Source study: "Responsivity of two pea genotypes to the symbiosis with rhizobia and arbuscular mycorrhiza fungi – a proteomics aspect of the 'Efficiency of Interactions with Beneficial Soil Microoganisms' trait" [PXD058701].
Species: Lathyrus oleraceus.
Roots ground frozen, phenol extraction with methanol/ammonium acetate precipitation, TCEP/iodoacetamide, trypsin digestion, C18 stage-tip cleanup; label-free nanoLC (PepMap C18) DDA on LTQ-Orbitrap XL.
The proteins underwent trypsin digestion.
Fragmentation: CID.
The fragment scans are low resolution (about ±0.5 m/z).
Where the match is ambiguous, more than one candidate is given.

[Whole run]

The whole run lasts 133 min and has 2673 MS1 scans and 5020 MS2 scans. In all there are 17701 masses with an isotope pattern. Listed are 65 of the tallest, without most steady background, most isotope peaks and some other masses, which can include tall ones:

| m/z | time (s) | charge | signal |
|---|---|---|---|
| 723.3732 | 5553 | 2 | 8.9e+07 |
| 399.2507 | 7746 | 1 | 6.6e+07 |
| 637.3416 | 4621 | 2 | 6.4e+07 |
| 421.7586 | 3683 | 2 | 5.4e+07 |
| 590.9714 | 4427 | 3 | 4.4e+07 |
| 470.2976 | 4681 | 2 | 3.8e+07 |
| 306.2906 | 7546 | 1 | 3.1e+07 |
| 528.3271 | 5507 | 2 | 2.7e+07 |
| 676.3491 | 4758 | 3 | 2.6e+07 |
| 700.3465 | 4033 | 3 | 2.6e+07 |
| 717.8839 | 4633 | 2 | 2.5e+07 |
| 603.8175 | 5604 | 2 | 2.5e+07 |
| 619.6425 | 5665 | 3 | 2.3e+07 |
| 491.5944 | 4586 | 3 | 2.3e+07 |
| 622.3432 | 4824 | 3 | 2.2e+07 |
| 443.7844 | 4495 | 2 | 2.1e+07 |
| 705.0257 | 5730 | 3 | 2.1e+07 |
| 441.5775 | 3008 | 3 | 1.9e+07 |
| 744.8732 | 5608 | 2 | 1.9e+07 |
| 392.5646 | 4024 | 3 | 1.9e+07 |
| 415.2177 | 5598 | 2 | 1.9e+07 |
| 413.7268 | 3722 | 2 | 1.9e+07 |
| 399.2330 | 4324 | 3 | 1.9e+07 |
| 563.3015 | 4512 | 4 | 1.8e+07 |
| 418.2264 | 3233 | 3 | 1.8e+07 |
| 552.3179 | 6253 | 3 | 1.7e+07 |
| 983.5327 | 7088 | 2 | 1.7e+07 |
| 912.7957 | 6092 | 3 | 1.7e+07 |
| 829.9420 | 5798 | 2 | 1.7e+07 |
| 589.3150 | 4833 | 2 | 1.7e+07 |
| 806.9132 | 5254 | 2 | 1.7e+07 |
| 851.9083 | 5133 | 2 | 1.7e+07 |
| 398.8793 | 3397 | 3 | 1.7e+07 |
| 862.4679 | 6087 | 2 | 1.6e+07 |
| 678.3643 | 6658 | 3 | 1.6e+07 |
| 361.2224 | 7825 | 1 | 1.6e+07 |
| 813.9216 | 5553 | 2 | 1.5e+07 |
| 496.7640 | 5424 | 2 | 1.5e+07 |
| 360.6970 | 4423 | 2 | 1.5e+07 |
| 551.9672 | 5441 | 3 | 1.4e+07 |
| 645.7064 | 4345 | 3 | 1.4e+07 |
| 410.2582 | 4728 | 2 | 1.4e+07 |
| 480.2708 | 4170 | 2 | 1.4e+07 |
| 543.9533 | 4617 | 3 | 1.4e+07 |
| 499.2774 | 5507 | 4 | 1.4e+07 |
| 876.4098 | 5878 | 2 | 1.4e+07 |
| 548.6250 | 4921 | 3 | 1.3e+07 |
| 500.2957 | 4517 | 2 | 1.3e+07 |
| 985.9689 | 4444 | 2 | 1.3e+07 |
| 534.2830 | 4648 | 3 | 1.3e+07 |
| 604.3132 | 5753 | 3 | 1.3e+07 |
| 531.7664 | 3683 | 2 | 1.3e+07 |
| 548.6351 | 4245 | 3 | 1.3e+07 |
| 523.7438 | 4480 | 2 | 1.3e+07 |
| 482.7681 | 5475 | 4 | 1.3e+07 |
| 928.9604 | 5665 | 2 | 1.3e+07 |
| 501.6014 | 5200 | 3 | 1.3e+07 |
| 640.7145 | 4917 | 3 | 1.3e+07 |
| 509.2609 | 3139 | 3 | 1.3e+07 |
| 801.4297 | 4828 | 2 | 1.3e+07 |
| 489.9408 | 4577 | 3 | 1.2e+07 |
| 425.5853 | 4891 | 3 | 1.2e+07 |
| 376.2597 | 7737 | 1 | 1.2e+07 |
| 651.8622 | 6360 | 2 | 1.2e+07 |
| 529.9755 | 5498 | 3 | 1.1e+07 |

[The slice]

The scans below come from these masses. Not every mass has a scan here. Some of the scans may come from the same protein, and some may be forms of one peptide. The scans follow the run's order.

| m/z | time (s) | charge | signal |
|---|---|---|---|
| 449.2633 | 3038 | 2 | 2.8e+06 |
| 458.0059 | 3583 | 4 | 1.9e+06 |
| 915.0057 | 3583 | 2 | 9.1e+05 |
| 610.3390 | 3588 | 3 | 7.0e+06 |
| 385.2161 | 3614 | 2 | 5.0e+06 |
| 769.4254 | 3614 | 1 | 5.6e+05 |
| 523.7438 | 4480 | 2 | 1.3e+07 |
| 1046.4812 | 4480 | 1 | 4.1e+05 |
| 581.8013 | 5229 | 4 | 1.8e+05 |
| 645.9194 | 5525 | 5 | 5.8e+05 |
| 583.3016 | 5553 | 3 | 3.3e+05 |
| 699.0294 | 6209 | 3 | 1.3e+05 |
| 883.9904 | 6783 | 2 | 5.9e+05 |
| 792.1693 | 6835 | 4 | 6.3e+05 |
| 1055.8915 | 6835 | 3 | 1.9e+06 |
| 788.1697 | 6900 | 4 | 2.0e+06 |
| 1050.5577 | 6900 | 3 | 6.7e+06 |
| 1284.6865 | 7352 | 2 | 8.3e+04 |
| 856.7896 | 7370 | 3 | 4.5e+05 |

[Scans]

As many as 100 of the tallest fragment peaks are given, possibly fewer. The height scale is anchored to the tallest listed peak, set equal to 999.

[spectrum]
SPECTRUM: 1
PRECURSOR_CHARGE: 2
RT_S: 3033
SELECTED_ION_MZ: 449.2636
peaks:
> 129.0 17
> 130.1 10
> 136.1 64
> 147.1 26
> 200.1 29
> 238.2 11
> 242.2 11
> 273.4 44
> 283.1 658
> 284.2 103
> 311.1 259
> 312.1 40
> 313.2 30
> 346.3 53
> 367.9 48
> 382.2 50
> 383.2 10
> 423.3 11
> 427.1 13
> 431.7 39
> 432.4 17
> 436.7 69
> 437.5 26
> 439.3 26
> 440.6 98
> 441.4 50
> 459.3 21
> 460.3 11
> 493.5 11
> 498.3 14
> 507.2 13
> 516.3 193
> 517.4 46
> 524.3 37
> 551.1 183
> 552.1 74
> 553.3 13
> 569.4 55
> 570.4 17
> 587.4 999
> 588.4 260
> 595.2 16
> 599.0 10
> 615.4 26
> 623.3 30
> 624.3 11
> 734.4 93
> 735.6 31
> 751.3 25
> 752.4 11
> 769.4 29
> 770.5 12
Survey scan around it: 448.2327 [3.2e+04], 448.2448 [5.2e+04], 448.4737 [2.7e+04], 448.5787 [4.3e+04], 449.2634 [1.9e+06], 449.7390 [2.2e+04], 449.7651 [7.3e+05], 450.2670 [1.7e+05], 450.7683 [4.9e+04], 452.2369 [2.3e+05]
Ranked matches:
1. YFAGIAKK - very strong, 99%
Protein: NAD(P)H dehydrogenase (quinone) (KIW84_072770, A0A9D4VPG2)
Assignments: {"y1": 147.1, "y3": 346.3, "y4": 459.3, "y5": 516.3, "y6": 587.4, "y7": 734.4, "b2": 311.1, "b3": 382.2, "b4": 439.3, "b6": 623.3, "b7": 751.3, "y6-18": 569.4, "a2": 283.1, "a5": 524.3, "precursor-18^2": 440.6, "b3 iso1": 383.2, "y5 iso1": 517.4, "y6 iso1": 588.4, "b6 iso1": 624.3, "y7 iso1": 735.6, "b7 iso1": 752.4}

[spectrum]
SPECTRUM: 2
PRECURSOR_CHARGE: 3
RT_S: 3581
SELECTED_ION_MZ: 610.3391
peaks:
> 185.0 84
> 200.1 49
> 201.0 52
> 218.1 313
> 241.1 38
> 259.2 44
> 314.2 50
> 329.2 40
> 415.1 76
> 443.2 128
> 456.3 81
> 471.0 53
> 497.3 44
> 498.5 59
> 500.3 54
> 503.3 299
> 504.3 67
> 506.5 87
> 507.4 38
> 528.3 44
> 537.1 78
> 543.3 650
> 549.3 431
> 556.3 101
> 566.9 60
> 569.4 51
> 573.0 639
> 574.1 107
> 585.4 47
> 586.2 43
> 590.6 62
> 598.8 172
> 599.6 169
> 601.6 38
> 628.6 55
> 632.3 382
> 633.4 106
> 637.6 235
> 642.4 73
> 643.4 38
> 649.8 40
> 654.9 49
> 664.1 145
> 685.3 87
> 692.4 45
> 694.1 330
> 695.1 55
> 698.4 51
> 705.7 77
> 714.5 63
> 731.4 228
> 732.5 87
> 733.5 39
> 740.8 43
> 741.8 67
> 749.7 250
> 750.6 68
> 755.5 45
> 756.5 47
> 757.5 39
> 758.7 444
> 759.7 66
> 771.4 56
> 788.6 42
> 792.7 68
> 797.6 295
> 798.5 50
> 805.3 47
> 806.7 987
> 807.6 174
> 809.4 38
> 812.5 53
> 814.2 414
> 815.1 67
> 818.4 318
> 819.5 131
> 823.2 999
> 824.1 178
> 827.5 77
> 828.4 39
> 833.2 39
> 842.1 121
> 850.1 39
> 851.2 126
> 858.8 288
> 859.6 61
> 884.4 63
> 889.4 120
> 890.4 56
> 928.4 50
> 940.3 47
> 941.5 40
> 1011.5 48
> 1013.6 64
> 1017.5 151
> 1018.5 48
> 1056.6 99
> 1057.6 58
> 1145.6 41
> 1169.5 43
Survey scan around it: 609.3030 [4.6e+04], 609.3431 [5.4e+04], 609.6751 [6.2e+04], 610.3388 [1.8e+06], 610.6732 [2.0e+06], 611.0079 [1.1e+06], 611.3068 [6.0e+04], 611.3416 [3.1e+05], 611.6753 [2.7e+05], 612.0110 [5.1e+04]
Ranked matches:
1. LAEEIKKGAASVEGVEAK - very strong, 99%
Protein: NAD(P)H dehydrogenase (quinone) (KIW84_072770, A0A9D4VPG2)
Assignments: {"y2": 218.1, "y5": 503.3, "y6": 632.3, "y7": 731.4, "y8": 818.4, "y9": 889.4, "y11": 1017.5, "y12": 1145.6, "y13^2": 637.6, "y14^2": 694.1, "y15^2": 758.7, "y16^2": 823.2, "y17^2": 858.8, "b2": 185.0, "b3": 314.2, "b4": 443.2, "b5": 556.3, "b7": 812.5, "b10": 1011.5, "b10^2": 506.5, "b13^2": 664.1, "b14^2": 692.4, "b16^2": 806.7, "b17^2": 842.1, "y2-18": 200.1, "y3-18": 329.2, "b16-18^2": 797.6, "y17^3 or y12^2": 573.0, "y14-17^2 or y14-18^2": 685.3, "y5 iso1": 504.3, "y6 iso1": 633.4, "y7 iso1": 732.5, "y8 iso1": 819.5, "y9 iso1": 890.4, "y11 iso1": 1018.5}

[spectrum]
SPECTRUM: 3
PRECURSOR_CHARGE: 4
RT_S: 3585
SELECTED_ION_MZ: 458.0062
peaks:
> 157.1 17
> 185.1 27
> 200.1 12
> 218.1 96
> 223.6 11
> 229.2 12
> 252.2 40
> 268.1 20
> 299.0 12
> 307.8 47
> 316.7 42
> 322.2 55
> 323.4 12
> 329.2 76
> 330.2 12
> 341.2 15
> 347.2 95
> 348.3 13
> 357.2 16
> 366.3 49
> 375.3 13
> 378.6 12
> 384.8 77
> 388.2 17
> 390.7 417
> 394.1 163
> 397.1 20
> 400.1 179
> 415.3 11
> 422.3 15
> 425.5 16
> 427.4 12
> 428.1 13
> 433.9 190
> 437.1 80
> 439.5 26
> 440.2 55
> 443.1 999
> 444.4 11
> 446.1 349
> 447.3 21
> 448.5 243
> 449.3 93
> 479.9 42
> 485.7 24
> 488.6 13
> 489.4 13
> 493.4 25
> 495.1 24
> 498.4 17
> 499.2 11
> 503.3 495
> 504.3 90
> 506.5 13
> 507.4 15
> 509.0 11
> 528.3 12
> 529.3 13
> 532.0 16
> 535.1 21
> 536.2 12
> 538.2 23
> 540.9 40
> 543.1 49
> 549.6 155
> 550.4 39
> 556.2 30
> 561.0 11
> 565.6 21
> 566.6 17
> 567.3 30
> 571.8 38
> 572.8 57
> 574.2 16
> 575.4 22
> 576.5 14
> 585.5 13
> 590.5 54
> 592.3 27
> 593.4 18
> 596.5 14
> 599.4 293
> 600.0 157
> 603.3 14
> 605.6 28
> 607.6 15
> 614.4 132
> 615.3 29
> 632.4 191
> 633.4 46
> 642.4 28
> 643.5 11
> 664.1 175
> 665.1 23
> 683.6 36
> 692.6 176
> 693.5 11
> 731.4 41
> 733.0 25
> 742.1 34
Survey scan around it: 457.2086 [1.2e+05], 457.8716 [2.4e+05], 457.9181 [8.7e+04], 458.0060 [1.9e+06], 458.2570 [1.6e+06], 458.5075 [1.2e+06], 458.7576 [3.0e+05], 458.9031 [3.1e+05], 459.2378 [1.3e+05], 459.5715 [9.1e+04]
The same neutral mass as scan 2, at another charge and at about the same time. The peaks in common include that scan's b2, b5, b13^2, b14^2, y2, y5, y6 and y7.
Ranked matches:
1. LAEEIKKGAASVEGVEAK - very strong, 99%
Protein: NAD(P)H dehydrogenase (quinone) (KIW84_072770, A0A9D4VPG2)
Assignments: {"y2": 218.1, "y3": 347.2, "y4": 446.1, "y5": 503.3, "y6": 632.4, "y7": 731.4, "b2": 185.1, "b5": 556.2, "b12^2": 599.4, "b12^3": 400.1, "b13^2": 664.1, "b14^2": 692.6, "y3-18": 329.2, "y6-18": 614.4, "b4 or b13^3": 443.1, "y4 iso1": 447.3, "y5 iso1": 504.3, "y6 iso1": 633.4}

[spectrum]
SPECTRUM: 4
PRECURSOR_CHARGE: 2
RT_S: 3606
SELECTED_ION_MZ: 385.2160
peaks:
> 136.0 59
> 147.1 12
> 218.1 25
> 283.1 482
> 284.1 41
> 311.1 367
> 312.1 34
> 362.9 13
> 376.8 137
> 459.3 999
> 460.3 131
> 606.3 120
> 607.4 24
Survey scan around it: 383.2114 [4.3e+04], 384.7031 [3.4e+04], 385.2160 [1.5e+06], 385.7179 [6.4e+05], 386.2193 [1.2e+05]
Relative to scan 1, this peptide measures about 128.10 Da lighter. The peaks in common include that scan's b2 and y1. Moved by the same mass: that scan's y3 to 218.1 (y2 here), y6 to 459.3 (y5 here), y7 to 606.3 (y6 here).
Ranked matches:
1. YFAGIAK - very strong, 99%
Protein: NAD(P)H dehydrogenase (quinone) (KIW84_072770, A0A9D4VPG2)
Assignments: {"y1": 147.1, "y2": 218.1, "y5": 459.3, "y6": 606.3, "b2": 311.1, "a2": 283.1, "y5 iso1": 460.3, "y6 iso1": 607.4}

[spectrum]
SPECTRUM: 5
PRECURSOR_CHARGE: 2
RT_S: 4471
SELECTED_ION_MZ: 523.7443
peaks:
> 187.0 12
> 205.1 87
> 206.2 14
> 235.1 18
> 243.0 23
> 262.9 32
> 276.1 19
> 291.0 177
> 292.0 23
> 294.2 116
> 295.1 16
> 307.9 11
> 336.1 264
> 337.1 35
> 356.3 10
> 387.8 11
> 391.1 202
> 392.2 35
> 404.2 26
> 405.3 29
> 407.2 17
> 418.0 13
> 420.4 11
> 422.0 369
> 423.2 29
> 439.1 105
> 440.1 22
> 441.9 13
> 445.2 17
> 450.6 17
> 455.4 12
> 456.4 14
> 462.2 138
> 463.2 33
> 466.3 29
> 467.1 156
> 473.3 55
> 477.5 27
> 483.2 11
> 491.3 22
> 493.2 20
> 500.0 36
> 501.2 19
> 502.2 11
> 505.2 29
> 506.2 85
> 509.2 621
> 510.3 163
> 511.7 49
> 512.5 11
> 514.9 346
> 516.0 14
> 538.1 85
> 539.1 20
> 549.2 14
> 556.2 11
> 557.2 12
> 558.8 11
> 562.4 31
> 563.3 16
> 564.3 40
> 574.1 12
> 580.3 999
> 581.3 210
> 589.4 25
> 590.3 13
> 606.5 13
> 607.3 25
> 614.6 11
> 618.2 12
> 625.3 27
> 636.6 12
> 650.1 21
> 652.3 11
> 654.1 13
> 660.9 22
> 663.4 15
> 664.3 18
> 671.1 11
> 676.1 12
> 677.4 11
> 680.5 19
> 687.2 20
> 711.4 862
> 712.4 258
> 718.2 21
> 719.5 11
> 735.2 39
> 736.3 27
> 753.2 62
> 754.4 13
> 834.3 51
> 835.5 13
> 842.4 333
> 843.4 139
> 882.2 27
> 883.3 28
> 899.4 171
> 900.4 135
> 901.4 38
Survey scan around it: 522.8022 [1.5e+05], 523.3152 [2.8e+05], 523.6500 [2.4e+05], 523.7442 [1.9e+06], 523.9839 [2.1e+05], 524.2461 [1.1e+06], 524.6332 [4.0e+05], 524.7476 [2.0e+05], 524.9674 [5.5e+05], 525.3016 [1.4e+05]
Ranked matches:
1. FGMMASQFK - very strong, 99%
Protein: NAD(P)H dehydrogenase (quinone) (KIW84_072770, A0A9D4VPG2)
Assignments: {"y2": 294.2, "y4": 509.2, "y5": 580.3, "y6": 711.4, "y7": 842.4, "y7^2": 422.0, "y8": 899.4, "b2": 205.1, "b3": 336.1, "b4": 467.1, "b5": 538.1, "b6": 625.3, "b7": 753.2, "b8": 900.4, "y3-18": 404.2, "y5-18": 562.4, "b6-18": 607.3, "b7-18": 735.2, "b8-17": 883.3, "a4": 439.1, "precursor-18^2": 514.9, "y4 iso1": 510.3, "b5 iso1": 539.1, "y5 iso1": 581.3, "y6 iso1": 712.4, "b7 iso1": 754.4, "y7 iso1": 843.4, "b8 iso1": 901.4}

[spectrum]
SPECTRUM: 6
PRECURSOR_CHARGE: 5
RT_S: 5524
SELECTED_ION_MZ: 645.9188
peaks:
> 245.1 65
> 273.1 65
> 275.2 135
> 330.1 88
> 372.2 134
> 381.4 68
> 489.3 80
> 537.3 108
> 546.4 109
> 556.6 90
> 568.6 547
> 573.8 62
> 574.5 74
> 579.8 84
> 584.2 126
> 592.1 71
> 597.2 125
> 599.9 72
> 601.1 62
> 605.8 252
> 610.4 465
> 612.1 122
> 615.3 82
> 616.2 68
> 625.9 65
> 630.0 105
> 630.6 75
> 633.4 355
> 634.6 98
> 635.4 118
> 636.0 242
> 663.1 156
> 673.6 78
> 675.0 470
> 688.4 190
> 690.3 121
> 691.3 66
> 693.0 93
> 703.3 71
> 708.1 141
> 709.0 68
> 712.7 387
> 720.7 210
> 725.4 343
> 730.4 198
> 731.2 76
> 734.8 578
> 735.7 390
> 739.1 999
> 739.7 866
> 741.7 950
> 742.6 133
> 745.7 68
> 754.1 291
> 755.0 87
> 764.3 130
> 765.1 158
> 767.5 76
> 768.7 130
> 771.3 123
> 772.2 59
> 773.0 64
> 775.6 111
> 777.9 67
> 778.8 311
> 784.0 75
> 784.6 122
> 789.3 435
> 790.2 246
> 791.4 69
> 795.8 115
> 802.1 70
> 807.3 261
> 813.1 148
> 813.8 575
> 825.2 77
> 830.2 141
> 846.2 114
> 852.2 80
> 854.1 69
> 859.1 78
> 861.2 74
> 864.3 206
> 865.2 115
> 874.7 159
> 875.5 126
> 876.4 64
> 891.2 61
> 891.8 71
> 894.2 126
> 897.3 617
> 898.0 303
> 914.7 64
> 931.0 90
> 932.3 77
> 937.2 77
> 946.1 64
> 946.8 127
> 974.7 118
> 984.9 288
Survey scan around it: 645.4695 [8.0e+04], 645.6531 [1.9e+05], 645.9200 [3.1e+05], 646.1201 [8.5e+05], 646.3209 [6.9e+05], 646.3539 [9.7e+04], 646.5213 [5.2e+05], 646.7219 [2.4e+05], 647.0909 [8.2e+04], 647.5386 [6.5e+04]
Ranked matches: unassigned

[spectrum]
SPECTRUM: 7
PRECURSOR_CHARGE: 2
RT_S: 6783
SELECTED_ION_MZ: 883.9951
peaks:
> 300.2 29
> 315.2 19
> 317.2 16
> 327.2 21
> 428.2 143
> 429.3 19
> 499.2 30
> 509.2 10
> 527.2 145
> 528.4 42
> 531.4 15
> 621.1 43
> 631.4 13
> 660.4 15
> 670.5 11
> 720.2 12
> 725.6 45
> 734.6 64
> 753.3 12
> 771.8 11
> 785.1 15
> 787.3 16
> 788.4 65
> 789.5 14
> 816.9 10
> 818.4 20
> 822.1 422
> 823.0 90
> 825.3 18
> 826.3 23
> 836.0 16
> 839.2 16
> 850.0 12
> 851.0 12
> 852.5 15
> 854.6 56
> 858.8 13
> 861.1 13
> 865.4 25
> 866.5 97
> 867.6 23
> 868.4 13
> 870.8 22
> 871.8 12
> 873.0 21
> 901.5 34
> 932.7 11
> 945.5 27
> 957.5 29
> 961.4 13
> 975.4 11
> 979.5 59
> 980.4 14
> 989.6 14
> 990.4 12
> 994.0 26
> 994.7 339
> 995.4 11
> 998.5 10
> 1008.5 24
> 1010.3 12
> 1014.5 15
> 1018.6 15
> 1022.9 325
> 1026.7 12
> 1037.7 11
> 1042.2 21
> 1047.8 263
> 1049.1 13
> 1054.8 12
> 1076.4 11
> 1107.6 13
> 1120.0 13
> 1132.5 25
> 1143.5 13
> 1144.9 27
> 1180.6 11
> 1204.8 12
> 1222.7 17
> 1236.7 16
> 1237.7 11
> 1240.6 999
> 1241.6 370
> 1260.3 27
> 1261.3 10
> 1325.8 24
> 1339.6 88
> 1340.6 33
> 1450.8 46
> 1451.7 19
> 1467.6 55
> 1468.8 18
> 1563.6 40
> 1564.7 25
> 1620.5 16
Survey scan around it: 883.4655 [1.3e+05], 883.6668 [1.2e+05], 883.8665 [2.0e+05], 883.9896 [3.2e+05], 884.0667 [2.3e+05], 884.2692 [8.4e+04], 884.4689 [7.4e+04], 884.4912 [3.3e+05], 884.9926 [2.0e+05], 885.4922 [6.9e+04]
Ranked matches:
1. LWQVPEILQEDVLGK - strong, 90%
Protein: a variant or close relative of NAD(P)H dehydrogenase (quinone) (KIW84_072770, A0A9D4VPG2)
Assignments: {"y7": 788.4, "y8": 901.5, "y11": 1240.6, "y11^2": 621.1, "y12": 1339.6, "y13": 1467.6, "y13^2": 734.6, "b3": 428.2, "b4": 527.2, "b7": 866.5, "b8": 979.5, "b13": 1563.6, "y14-18^2": 818.4, "a4": 499.2, "b3 iso1": 429.3, "b4 iso1": 528.4, "y7 iso1": 789.5, "b7 iso1": 867.6, "b8 iso1": 980.4, "y11 iso1": 1241.6, "y12 iso1": 1340.6, "y13 iso1": 1468.8, "b13 iso1": 1564.7}

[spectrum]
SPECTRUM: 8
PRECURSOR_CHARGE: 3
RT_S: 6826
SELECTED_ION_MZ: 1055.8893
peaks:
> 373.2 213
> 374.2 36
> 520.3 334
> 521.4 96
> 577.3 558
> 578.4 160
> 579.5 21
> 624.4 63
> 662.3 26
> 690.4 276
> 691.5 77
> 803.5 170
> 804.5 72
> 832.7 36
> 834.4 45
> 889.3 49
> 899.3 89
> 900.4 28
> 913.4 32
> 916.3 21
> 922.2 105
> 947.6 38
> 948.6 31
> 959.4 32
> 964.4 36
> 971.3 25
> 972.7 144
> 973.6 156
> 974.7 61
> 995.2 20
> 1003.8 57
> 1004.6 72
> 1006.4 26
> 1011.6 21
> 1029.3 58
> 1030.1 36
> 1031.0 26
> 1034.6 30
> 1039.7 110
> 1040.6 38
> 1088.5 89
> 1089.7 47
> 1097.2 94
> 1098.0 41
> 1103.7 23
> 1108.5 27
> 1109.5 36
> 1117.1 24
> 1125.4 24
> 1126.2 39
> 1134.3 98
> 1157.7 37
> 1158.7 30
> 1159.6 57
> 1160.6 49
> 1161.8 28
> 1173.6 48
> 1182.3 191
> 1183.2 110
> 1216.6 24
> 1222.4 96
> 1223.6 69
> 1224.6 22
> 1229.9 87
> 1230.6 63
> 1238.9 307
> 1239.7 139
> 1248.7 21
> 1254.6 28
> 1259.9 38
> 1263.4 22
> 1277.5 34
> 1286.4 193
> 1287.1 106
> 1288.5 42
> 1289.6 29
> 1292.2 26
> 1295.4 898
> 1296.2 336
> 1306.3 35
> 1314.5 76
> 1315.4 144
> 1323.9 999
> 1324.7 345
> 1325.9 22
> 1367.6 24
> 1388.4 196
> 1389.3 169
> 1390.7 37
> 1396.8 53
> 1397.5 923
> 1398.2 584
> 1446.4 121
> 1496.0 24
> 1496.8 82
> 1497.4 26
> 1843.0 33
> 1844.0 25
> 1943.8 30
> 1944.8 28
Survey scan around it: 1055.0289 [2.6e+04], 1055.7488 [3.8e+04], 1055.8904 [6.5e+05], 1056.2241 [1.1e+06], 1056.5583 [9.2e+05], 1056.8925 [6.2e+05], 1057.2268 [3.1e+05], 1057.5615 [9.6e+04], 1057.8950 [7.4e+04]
Ranked matches:
1. M(ox)GAPPKSDVPIITPNELTEADGLLLGFPTR - strong, 95%
Protein: NAD(P)H dehydrogenase (quinone) (KIW84_072770, A0A9D4VPG2)
Assignments: {"y3": 373.2, "y4": 520.3, "y5": 577.3, "y6": 690.4, "y7": 803.5, "y9": 973.6, "y10": 1088.5, "y11": 1159.6, "y17": 1843.0, "y17^2": 922.2, "y18^2": 972.7, "y19^2": 1029.3, "y21^2": 1134.3, "b9": 899.3, "b11": 1109.5, "b13^2": 662.3, "b16^2": 832.7, "b20^2": 1039.7, "b21^2": 1097.2, "b23^2": 1182.3, "b24^2": 1238.9, "b25^2": 1295.4, "b26^2": 1323.9, "b24-18^2": 1229.9, "b25-18^2": 1286.4, "b27-18^2 or y26-18^2": 1388.4, "y26^2 or b27^2": 1397.5, "y3 iso1": 374.2, "y4 iso1": 521.4, "y5 iso1": 578.4, "y6 iso1": 691.5, "y7 iso1": 804.5, "b9 iso1": 900.4, "y9 iso1": 974.7, "y10 iso1": 1089.7, "y11 iso1": 1160.6, "y17 iso1": 1844.0}

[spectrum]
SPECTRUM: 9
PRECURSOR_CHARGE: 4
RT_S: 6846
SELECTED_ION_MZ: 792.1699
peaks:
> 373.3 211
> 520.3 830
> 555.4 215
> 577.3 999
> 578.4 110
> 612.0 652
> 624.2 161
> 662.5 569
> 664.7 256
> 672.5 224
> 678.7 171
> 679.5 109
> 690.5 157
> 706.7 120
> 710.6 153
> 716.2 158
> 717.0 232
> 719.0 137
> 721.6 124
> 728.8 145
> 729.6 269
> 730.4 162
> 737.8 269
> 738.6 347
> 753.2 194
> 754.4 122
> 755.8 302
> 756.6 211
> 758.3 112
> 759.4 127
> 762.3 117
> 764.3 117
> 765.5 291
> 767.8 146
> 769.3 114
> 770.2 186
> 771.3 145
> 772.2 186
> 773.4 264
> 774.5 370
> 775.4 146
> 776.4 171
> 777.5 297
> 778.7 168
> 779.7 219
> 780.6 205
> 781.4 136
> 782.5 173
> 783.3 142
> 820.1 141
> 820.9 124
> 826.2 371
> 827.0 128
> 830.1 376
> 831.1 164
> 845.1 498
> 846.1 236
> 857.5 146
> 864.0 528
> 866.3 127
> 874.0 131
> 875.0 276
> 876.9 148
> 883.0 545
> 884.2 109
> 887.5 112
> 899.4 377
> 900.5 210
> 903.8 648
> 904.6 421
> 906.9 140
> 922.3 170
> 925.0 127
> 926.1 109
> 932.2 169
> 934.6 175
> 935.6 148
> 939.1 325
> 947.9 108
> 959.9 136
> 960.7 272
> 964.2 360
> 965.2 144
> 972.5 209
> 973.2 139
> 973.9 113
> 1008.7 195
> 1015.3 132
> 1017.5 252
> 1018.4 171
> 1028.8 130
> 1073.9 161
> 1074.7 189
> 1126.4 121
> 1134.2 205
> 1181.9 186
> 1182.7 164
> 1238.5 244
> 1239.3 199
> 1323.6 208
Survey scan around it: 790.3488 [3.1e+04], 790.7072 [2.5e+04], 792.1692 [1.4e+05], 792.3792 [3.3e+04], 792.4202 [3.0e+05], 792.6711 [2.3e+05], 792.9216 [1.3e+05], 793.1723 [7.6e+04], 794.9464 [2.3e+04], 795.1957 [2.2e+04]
Same neutral mass as scan 8, at another charge and at about the same time. Recurring here: that scan's b9, b13^2, y4, y5, y6, y17^2, y18^2 and y21^2.
Ranked matches:
1. M(ox)GAPPKSDVPIITPNELTEADGLLLGFPTR - strong, 90%
Protein: NAD(P)H dehydrogenase (quinone) (KIW84_072770, A0A9D4VPG2)
Assignments: {"y4": 520.3, "y5": 577.3, "y6": 690.5, "y17^2": 922.3, "y18^2": 972.5, "y21^2": 1134.2, "b9": 899.4, "b12^2": 612.0, "b13^2": 662.5, "b15^2": 767.8, "y3 or b4": 373.3, "b13 or b26^2": 1323.6, "y5 iso1": 578.4, "b9 iso1": 900.5}

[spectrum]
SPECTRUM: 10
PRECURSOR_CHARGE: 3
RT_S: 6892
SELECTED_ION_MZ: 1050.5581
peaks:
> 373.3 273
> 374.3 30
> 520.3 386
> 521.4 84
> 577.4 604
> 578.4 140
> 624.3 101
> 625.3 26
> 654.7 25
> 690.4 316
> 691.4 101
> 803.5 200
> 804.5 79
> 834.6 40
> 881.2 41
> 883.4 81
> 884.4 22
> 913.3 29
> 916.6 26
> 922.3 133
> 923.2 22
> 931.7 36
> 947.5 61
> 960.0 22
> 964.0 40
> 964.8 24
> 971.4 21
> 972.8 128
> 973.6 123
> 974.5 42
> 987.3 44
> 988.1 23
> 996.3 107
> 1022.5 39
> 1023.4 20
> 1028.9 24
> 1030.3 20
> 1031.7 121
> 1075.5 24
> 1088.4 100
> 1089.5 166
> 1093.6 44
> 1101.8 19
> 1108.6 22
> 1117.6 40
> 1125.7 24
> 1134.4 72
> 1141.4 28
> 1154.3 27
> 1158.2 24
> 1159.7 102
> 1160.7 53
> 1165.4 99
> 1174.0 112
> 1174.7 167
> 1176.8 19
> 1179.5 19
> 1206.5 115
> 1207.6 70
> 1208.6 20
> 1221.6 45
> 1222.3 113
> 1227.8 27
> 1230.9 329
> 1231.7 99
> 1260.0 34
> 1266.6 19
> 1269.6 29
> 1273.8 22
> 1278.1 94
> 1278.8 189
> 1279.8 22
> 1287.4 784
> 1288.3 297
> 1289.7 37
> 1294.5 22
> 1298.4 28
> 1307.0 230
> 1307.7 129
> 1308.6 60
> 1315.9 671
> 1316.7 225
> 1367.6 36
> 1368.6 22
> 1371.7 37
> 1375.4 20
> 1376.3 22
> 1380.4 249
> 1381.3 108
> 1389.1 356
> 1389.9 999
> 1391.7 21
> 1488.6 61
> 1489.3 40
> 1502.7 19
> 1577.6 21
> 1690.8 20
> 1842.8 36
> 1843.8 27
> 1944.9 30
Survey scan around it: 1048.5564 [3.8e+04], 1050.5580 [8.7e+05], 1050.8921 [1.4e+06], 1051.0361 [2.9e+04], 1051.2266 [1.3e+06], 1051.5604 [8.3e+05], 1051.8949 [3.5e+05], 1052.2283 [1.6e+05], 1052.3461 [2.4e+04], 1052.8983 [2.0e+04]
Against scan 8, the neutral mass is about 15.99 Da lighter. Recurring here: that scan's y4, y5, y6, y7, y9, y11, y17^2 and y18^2. Shifted by that mass, divided by the ion's charge: scan 8's b9 to 883.4, b11 to 1093.6, b20^2 to 1031.7, b21^2 to 1089.5, b23^2 to 1174.0.
Ranked matches:
1. MGAPPKSDVPIITPNELTEADGLLLGFPTR - very strong, 99%
Protein: NAD(P)H dehydrogenase (quinone) (KIW84_072770, A0A9D4VPG2)
Assignments: {"y3": 373.3, "y4": 520.3, "y5": 577.4, "y6": 690.4, "y7": 803.5, "y8": 916.6, "y9": 973.6, "y11": 1159.7, "y17^2": 922.3, "y18^2": 972.8, "b9": 883.4, "b11": 1093.6, "b12": 1206.5, "b13": 1307.7, "b19^2": 996.3, "b20^2": 1031.7, "b21^2": 1089.5, "b22^2": 1117.6, "b23^2": 1174.0, "b24^2": 1230.9, "b25^2": 1287.4, "b26^2": 1315.9, "b27^2": 1389.1, "y13-18": 1371.7, "b11-18": 1075.5, "b13-18": 1289.7, "b20-18^2": 1022.5, "b22-18^2": 1108.6, "b25-18^2": 1278.1, "b26-18^2": 1307.0, "b27-18^2": 1380.4, "b23-18^2 or b23-17^2": 1165.4, "y3 iso1": 374.3, "y4 iso1": 521.4, "y5 iso1": 578.4, "y6 iso1": 691.4, "y7 iso1": 804.5, "b9 iso1": 884.4, "y9 iso1": 974.5, "y11 iso1": 1160.7, "b12 iso1": 1207.6, "b13 iso1": 1308.6}

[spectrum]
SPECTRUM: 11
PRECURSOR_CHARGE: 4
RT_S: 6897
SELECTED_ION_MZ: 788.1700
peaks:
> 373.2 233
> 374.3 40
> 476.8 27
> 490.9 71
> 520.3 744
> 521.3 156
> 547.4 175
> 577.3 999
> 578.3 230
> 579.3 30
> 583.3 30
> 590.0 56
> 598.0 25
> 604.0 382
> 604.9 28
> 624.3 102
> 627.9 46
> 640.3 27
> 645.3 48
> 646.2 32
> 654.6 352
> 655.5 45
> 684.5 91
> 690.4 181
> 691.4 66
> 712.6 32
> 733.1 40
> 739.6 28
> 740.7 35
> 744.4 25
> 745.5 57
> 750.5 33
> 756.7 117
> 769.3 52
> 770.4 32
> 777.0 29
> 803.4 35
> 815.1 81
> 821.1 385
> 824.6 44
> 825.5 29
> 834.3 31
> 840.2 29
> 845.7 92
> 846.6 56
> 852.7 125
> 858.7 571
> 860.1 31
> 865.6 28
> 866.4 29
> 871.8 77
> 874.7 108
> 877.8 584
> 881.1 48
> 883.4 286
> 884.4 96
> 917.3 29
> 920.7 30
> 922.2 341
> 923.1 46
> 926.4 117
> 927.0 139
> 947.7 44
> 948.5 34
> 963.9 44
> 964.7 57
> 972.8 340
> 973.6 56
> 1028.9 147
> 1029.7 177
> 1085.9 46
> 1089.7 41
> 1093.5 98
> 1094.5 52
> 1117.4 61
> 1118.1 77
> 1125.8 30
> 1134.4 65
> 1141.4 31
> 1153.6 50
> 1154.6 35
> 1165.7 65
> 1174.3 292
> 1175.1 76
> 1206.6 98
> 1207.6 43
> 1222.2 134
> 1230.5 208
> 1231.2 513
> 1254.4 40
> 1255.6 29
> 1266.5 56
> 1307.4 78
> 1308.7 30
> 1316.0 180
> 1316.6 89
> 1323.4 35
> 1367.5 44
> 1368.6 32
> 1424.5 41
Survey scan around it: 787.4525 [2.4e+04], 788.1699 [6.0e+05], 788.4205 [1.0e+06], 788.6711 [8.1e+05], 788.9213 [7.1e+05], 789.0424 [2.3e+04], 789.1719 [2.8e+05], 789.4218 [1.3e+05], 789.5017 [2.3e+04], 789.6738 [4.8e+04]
Same neutral mass as scan 10, at another charge and at about the same time. The peaks in common include that scan's b26^2, y3, y4, y5, y6, y7, y17^2 and y18^2.
Ranked matches:
1. MGAPPKSDVPIITPNELTEADGLLLGFPTR - very strong, 99%
Protein: NAD(P)H dehydrogenase (quinone) (KIW84_072770, A0A9D4VPG2)
Assignments: {"y3": 373.2, "y4": 520.3, "y5": 577.3, "y6": 690.4, "y7": 803.4, "y17^2": 922.2, "y18^2": 972.8, "y19^2": 1028.9, "b9": 883.4, "b11": 1093.5, "b11^2": 547.4, "b12": 1206.6, "b12^2": 604.0, "b13^2": 654.6, "b16^2": 824.6, "b17^2": 881.1, "b23^2": 1174.3, "b24^2": 1230.5, "b26^2": 1316.0, "b9-17": 866.4, "y3 iso1": 374.3, "y4 iso1": 521.3, "y5 iso1": 578.3, "y6 iso1": 691.4, "b9 iso1": 884.4, "b11 iso1": 1094.5, "b12 iso1": 1207.6}

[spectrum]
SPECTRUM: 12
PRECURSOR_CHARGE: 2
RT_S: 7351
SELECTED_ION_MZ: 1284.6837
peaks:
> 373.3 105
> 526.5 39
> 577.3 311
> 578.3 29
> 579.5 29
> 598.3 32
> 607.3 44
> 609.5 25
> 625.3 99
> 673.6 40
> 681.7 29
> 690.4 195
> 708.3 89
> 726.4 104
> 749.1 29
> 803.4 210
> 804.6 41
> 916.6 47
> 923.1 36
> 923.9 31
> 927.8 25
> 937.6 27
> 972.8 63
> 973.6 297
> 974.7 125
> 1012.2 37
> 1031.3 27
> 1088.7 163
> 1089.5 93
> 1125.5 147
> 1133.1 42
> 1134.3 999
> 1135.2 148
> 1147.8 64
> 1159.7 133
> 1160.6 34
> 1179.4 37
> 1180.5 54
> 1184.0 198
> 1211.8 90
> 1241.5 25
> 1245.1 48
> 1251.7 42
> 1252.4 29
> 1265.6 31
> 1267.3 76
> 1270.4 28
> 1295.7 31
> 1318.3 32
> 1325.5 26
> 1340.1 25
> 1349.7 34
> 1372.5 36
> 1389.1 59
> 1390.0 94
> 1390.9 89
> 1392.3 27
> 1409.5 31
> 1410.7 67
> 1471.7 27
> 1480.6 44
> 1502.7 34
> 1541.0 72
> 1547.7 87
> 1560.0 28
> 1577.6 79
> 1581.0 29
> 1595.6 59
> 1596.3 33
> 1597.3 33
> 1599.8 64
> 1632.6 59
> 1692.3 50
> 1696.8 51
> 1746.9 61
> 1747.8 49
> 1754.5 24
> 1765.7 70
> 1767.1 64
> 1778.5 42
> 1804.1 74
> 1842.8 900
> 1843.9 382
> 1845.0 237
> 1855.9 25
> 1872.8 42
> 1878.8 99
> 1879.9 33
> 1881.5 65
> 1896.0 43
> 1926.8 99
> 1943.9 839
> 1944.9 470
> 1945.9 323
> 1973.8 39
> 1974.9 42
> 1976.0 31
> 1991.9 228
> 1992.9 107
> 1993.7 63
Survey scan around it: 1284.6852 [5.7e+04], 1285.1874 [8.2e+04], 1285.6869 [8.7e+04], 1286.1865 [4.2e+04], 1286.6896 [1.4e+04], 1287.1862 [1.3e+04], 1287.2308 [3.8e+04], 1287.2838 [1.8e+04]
Relative to scan 11, the neutral mass is about 581.30 Da lighter. The peaks in common include scan 11's y3, y5, y6 and y7. Shifted by that mass: that scan's b12 to 625.3 (b6 here).
Ranked matches:
1. SDVPIITPNELTEADGLLLGFPTR - very strong, 99%
Protein: NAD(P)H dehydrogenase (quinone) (KIW84_072770, A0A9D4VPG2)
Assignments: {"y3": 373.3, "y5": 577.3, "y6": 690.4, "y7": 803.4, "y8": 916.6, "y9": 973.6, "y10": 1088.7, "y11": 1159.7, "y13": 1390.0, "y14": 1502.7, "y17": 1842.8, "y18": 1943.9, "y21^2": 1134.3, "y22^2": 1184.0, "b6": 625.3, "b7": 726.4, "b9": 937.6, "b14": 1480.6, "b17": 1765.7, "b18": 1878.8, "b19": 1991.9, "b6-18": 607.3, "b7-18": 708.3, "b15-18": 1577.6, "y5 iso1": 578.3, "y7 iso1": 804.6, "y9 iso1": 974.7, "y11 iso1": 1160.6, "y13 iso1": 1390.9, "y17 iso1": 1843.9, "b18 iso1": 1879.9, "y18 iso1": 1944.9, "b19 iso1": 1992.9}

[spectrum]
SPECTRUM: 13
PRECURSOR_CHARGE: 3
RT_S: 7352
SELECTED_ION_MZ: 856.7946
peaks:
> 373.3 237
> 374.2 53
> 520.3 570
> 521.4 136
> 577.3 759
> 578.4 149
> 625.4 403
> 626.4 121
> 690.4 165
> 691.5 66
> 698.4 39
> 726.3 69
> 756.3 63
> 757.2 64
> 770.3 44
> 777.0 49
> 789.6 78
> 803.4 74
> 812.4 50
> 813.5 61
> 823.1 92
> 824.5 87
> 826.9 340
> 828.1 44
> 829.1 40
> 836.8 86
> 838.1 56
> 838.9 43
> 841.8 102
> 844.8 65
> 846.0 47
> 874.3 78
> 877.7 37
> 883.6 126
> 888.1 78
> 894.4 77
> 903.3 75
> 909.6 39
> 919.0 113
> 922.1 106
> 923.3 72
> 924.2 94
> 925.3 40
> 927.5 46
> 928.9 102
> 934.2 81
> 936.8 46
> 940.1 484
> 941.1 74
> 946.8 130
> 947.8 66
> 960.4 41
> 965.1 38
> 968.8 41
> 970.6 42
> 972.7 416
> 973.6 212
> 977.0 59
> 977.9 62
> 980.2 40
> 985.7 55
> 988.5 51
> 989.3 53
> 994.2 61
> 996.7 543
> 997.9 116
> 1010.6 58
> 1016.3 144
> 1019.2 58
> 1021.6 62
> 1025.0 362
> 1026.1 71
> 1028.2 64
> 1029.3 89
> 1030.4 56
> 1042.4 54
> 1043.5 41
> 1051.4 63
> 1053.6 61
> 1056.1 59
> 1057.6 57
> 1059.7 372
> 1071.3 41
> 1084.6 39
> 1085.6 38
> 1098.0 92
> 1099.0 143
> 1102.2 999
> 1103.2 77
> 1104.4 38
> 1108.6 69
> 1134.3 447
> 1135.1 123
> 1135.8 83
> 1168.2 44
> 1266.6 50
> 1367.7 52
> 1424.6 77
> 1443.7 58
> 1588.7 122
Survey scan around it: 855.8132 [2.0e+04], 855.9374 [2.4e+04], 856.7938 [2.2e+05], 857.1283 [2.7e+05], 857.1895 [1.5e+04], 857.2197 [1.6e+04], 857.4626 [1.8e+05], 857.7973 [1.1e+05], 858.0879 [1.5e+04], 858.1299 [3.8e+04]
The same neutral mass as scan 12, in a different charge state and at about the same time. Recurring here: that scan's b6, y3, y5, y6, y7, y9 and y21^2.
Ranked matches:
1. SDVPIITPNELTEADGLLLGFPTR - very strong, 99%
Protein: NAD(P)H dehydrogenase (quinone) (KIW84_072770, A0A9D4VPG2)
Assignments: {"y3": 373.3, "y4": 520.3, "y5": 577.3, "y6": 690.4, "y7": 803.4, "y9": 973.6, "y17^2": 922.1, "y18^2": 972.7, "y19^2": 1029.3, "y21^2": 1134.3, "b6": 625.4, "b16^2": 826.9, "b17^2": 883.6, "b18^2": 940.1, "b19^2": 996.7, "b20^2": 1025.0, "b21^2": 1099.0, "b20-18^2": 1016.3, "a7": 698.4, "y3 iso1": 374.2, "y4 iso1": 521.4, "y5 iso1": 578.4, "b6 iso1": 626.4, "y6 iso1": 691.5}

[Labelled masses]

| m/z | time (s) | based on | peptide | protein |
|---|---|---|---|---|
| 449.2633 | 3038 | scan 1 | YFAGIAKK | NAD(P)H dehydrogenase (quinone) (A0A9D4VPG2) |
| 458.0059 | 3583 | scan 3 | LAEEIKKGAASVEGVEAK | NAD(P)H dehydrogenase (quinone) (A0A9D4VPG2) |
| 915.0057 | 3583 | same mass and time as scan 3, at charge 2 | LAEEIKKGAASVEGVEAK | NAD(P)H dehydrogenase (quinone) (A0A9D4VPG2) |
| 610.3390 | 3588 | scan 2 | LAEEIKKGAASVEGVEAK | NAD(P)H dehydrogenase (quinone) (A0A9D4VPG2) |
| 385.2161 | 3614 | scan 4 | YFAGIAK | NAD(P)H dehydrogenase (quinone) (A0A9D4VPG2) |
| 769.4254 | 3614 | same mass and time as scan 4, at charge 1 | YFAGIAK | NAD(P)H dehydrogenase (quinone) (A0A9D4VPG2) |
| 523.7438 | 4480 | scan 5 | FGMMASQFK | NAD(P)H dehydrogenase (quinone) (A0A9D4VPG2) |
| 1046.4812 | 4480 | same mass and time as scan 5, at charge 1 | FGMMASQFK | NAD(P)H dehydrogenase (quinone) (A0A9D4VPG2) |
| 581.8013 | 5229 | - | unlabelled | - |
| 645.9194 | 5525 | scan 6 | unlabelled | - |
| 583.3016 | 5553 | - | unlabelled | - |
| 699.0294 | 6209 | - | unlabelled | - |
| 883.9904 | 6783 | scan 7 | LWQVPEILQEDVLGK | a variant or close relative of NAD(P)H dehydrogenase (quinone) (A0A9D4VPG2) |
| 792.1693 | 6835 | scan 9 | M(ox)GAPPKSDVPIITPNELTEADGLLLGFPTR | NAD(P)H dehydrogenase (quinone) (A0A9D4VPG2) |
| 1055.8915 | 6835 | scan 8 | M(ox)GAPPKSDVPIITPNELTEADGLLLGFPTR | NAD(P)H dehydrogenase (quinone) (A0A9D4VPG2) |
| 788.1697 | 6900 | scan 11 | MGAPPKSDVPIITPNELTEADGLLLGFPTR | NAD(P)H dehydrogenase (quinone) (A0A9D4VPG2) |
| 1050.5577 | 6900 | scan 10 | MGAPPKSDVPIITPNELTEADGLLLGFPTR | NAD(P)H dehydrogenase (quinone) (A0A9D4VPG2) |
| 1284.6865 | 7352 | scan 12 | SDVPIITPNELTEADGLLLGFPTR | NAD(P)H dehydrogenase (quinone) (A0A9D4VPG2) |
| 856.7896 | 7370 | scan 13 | SDVPIITPNELTEADGLLLGFPTR | NAD(P)H dehydrogenase (quinone) (A0A9D4VPG2) |

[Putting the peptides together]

- Scans 1, 2, 3, 4, 5, 7, 8, 9, 10, 11, 12 and 13: 7 peptides of NAD(P)H dehydrogenase (quinone) (KIW84_072770, A0A9D4VPG2) or of its close relatives.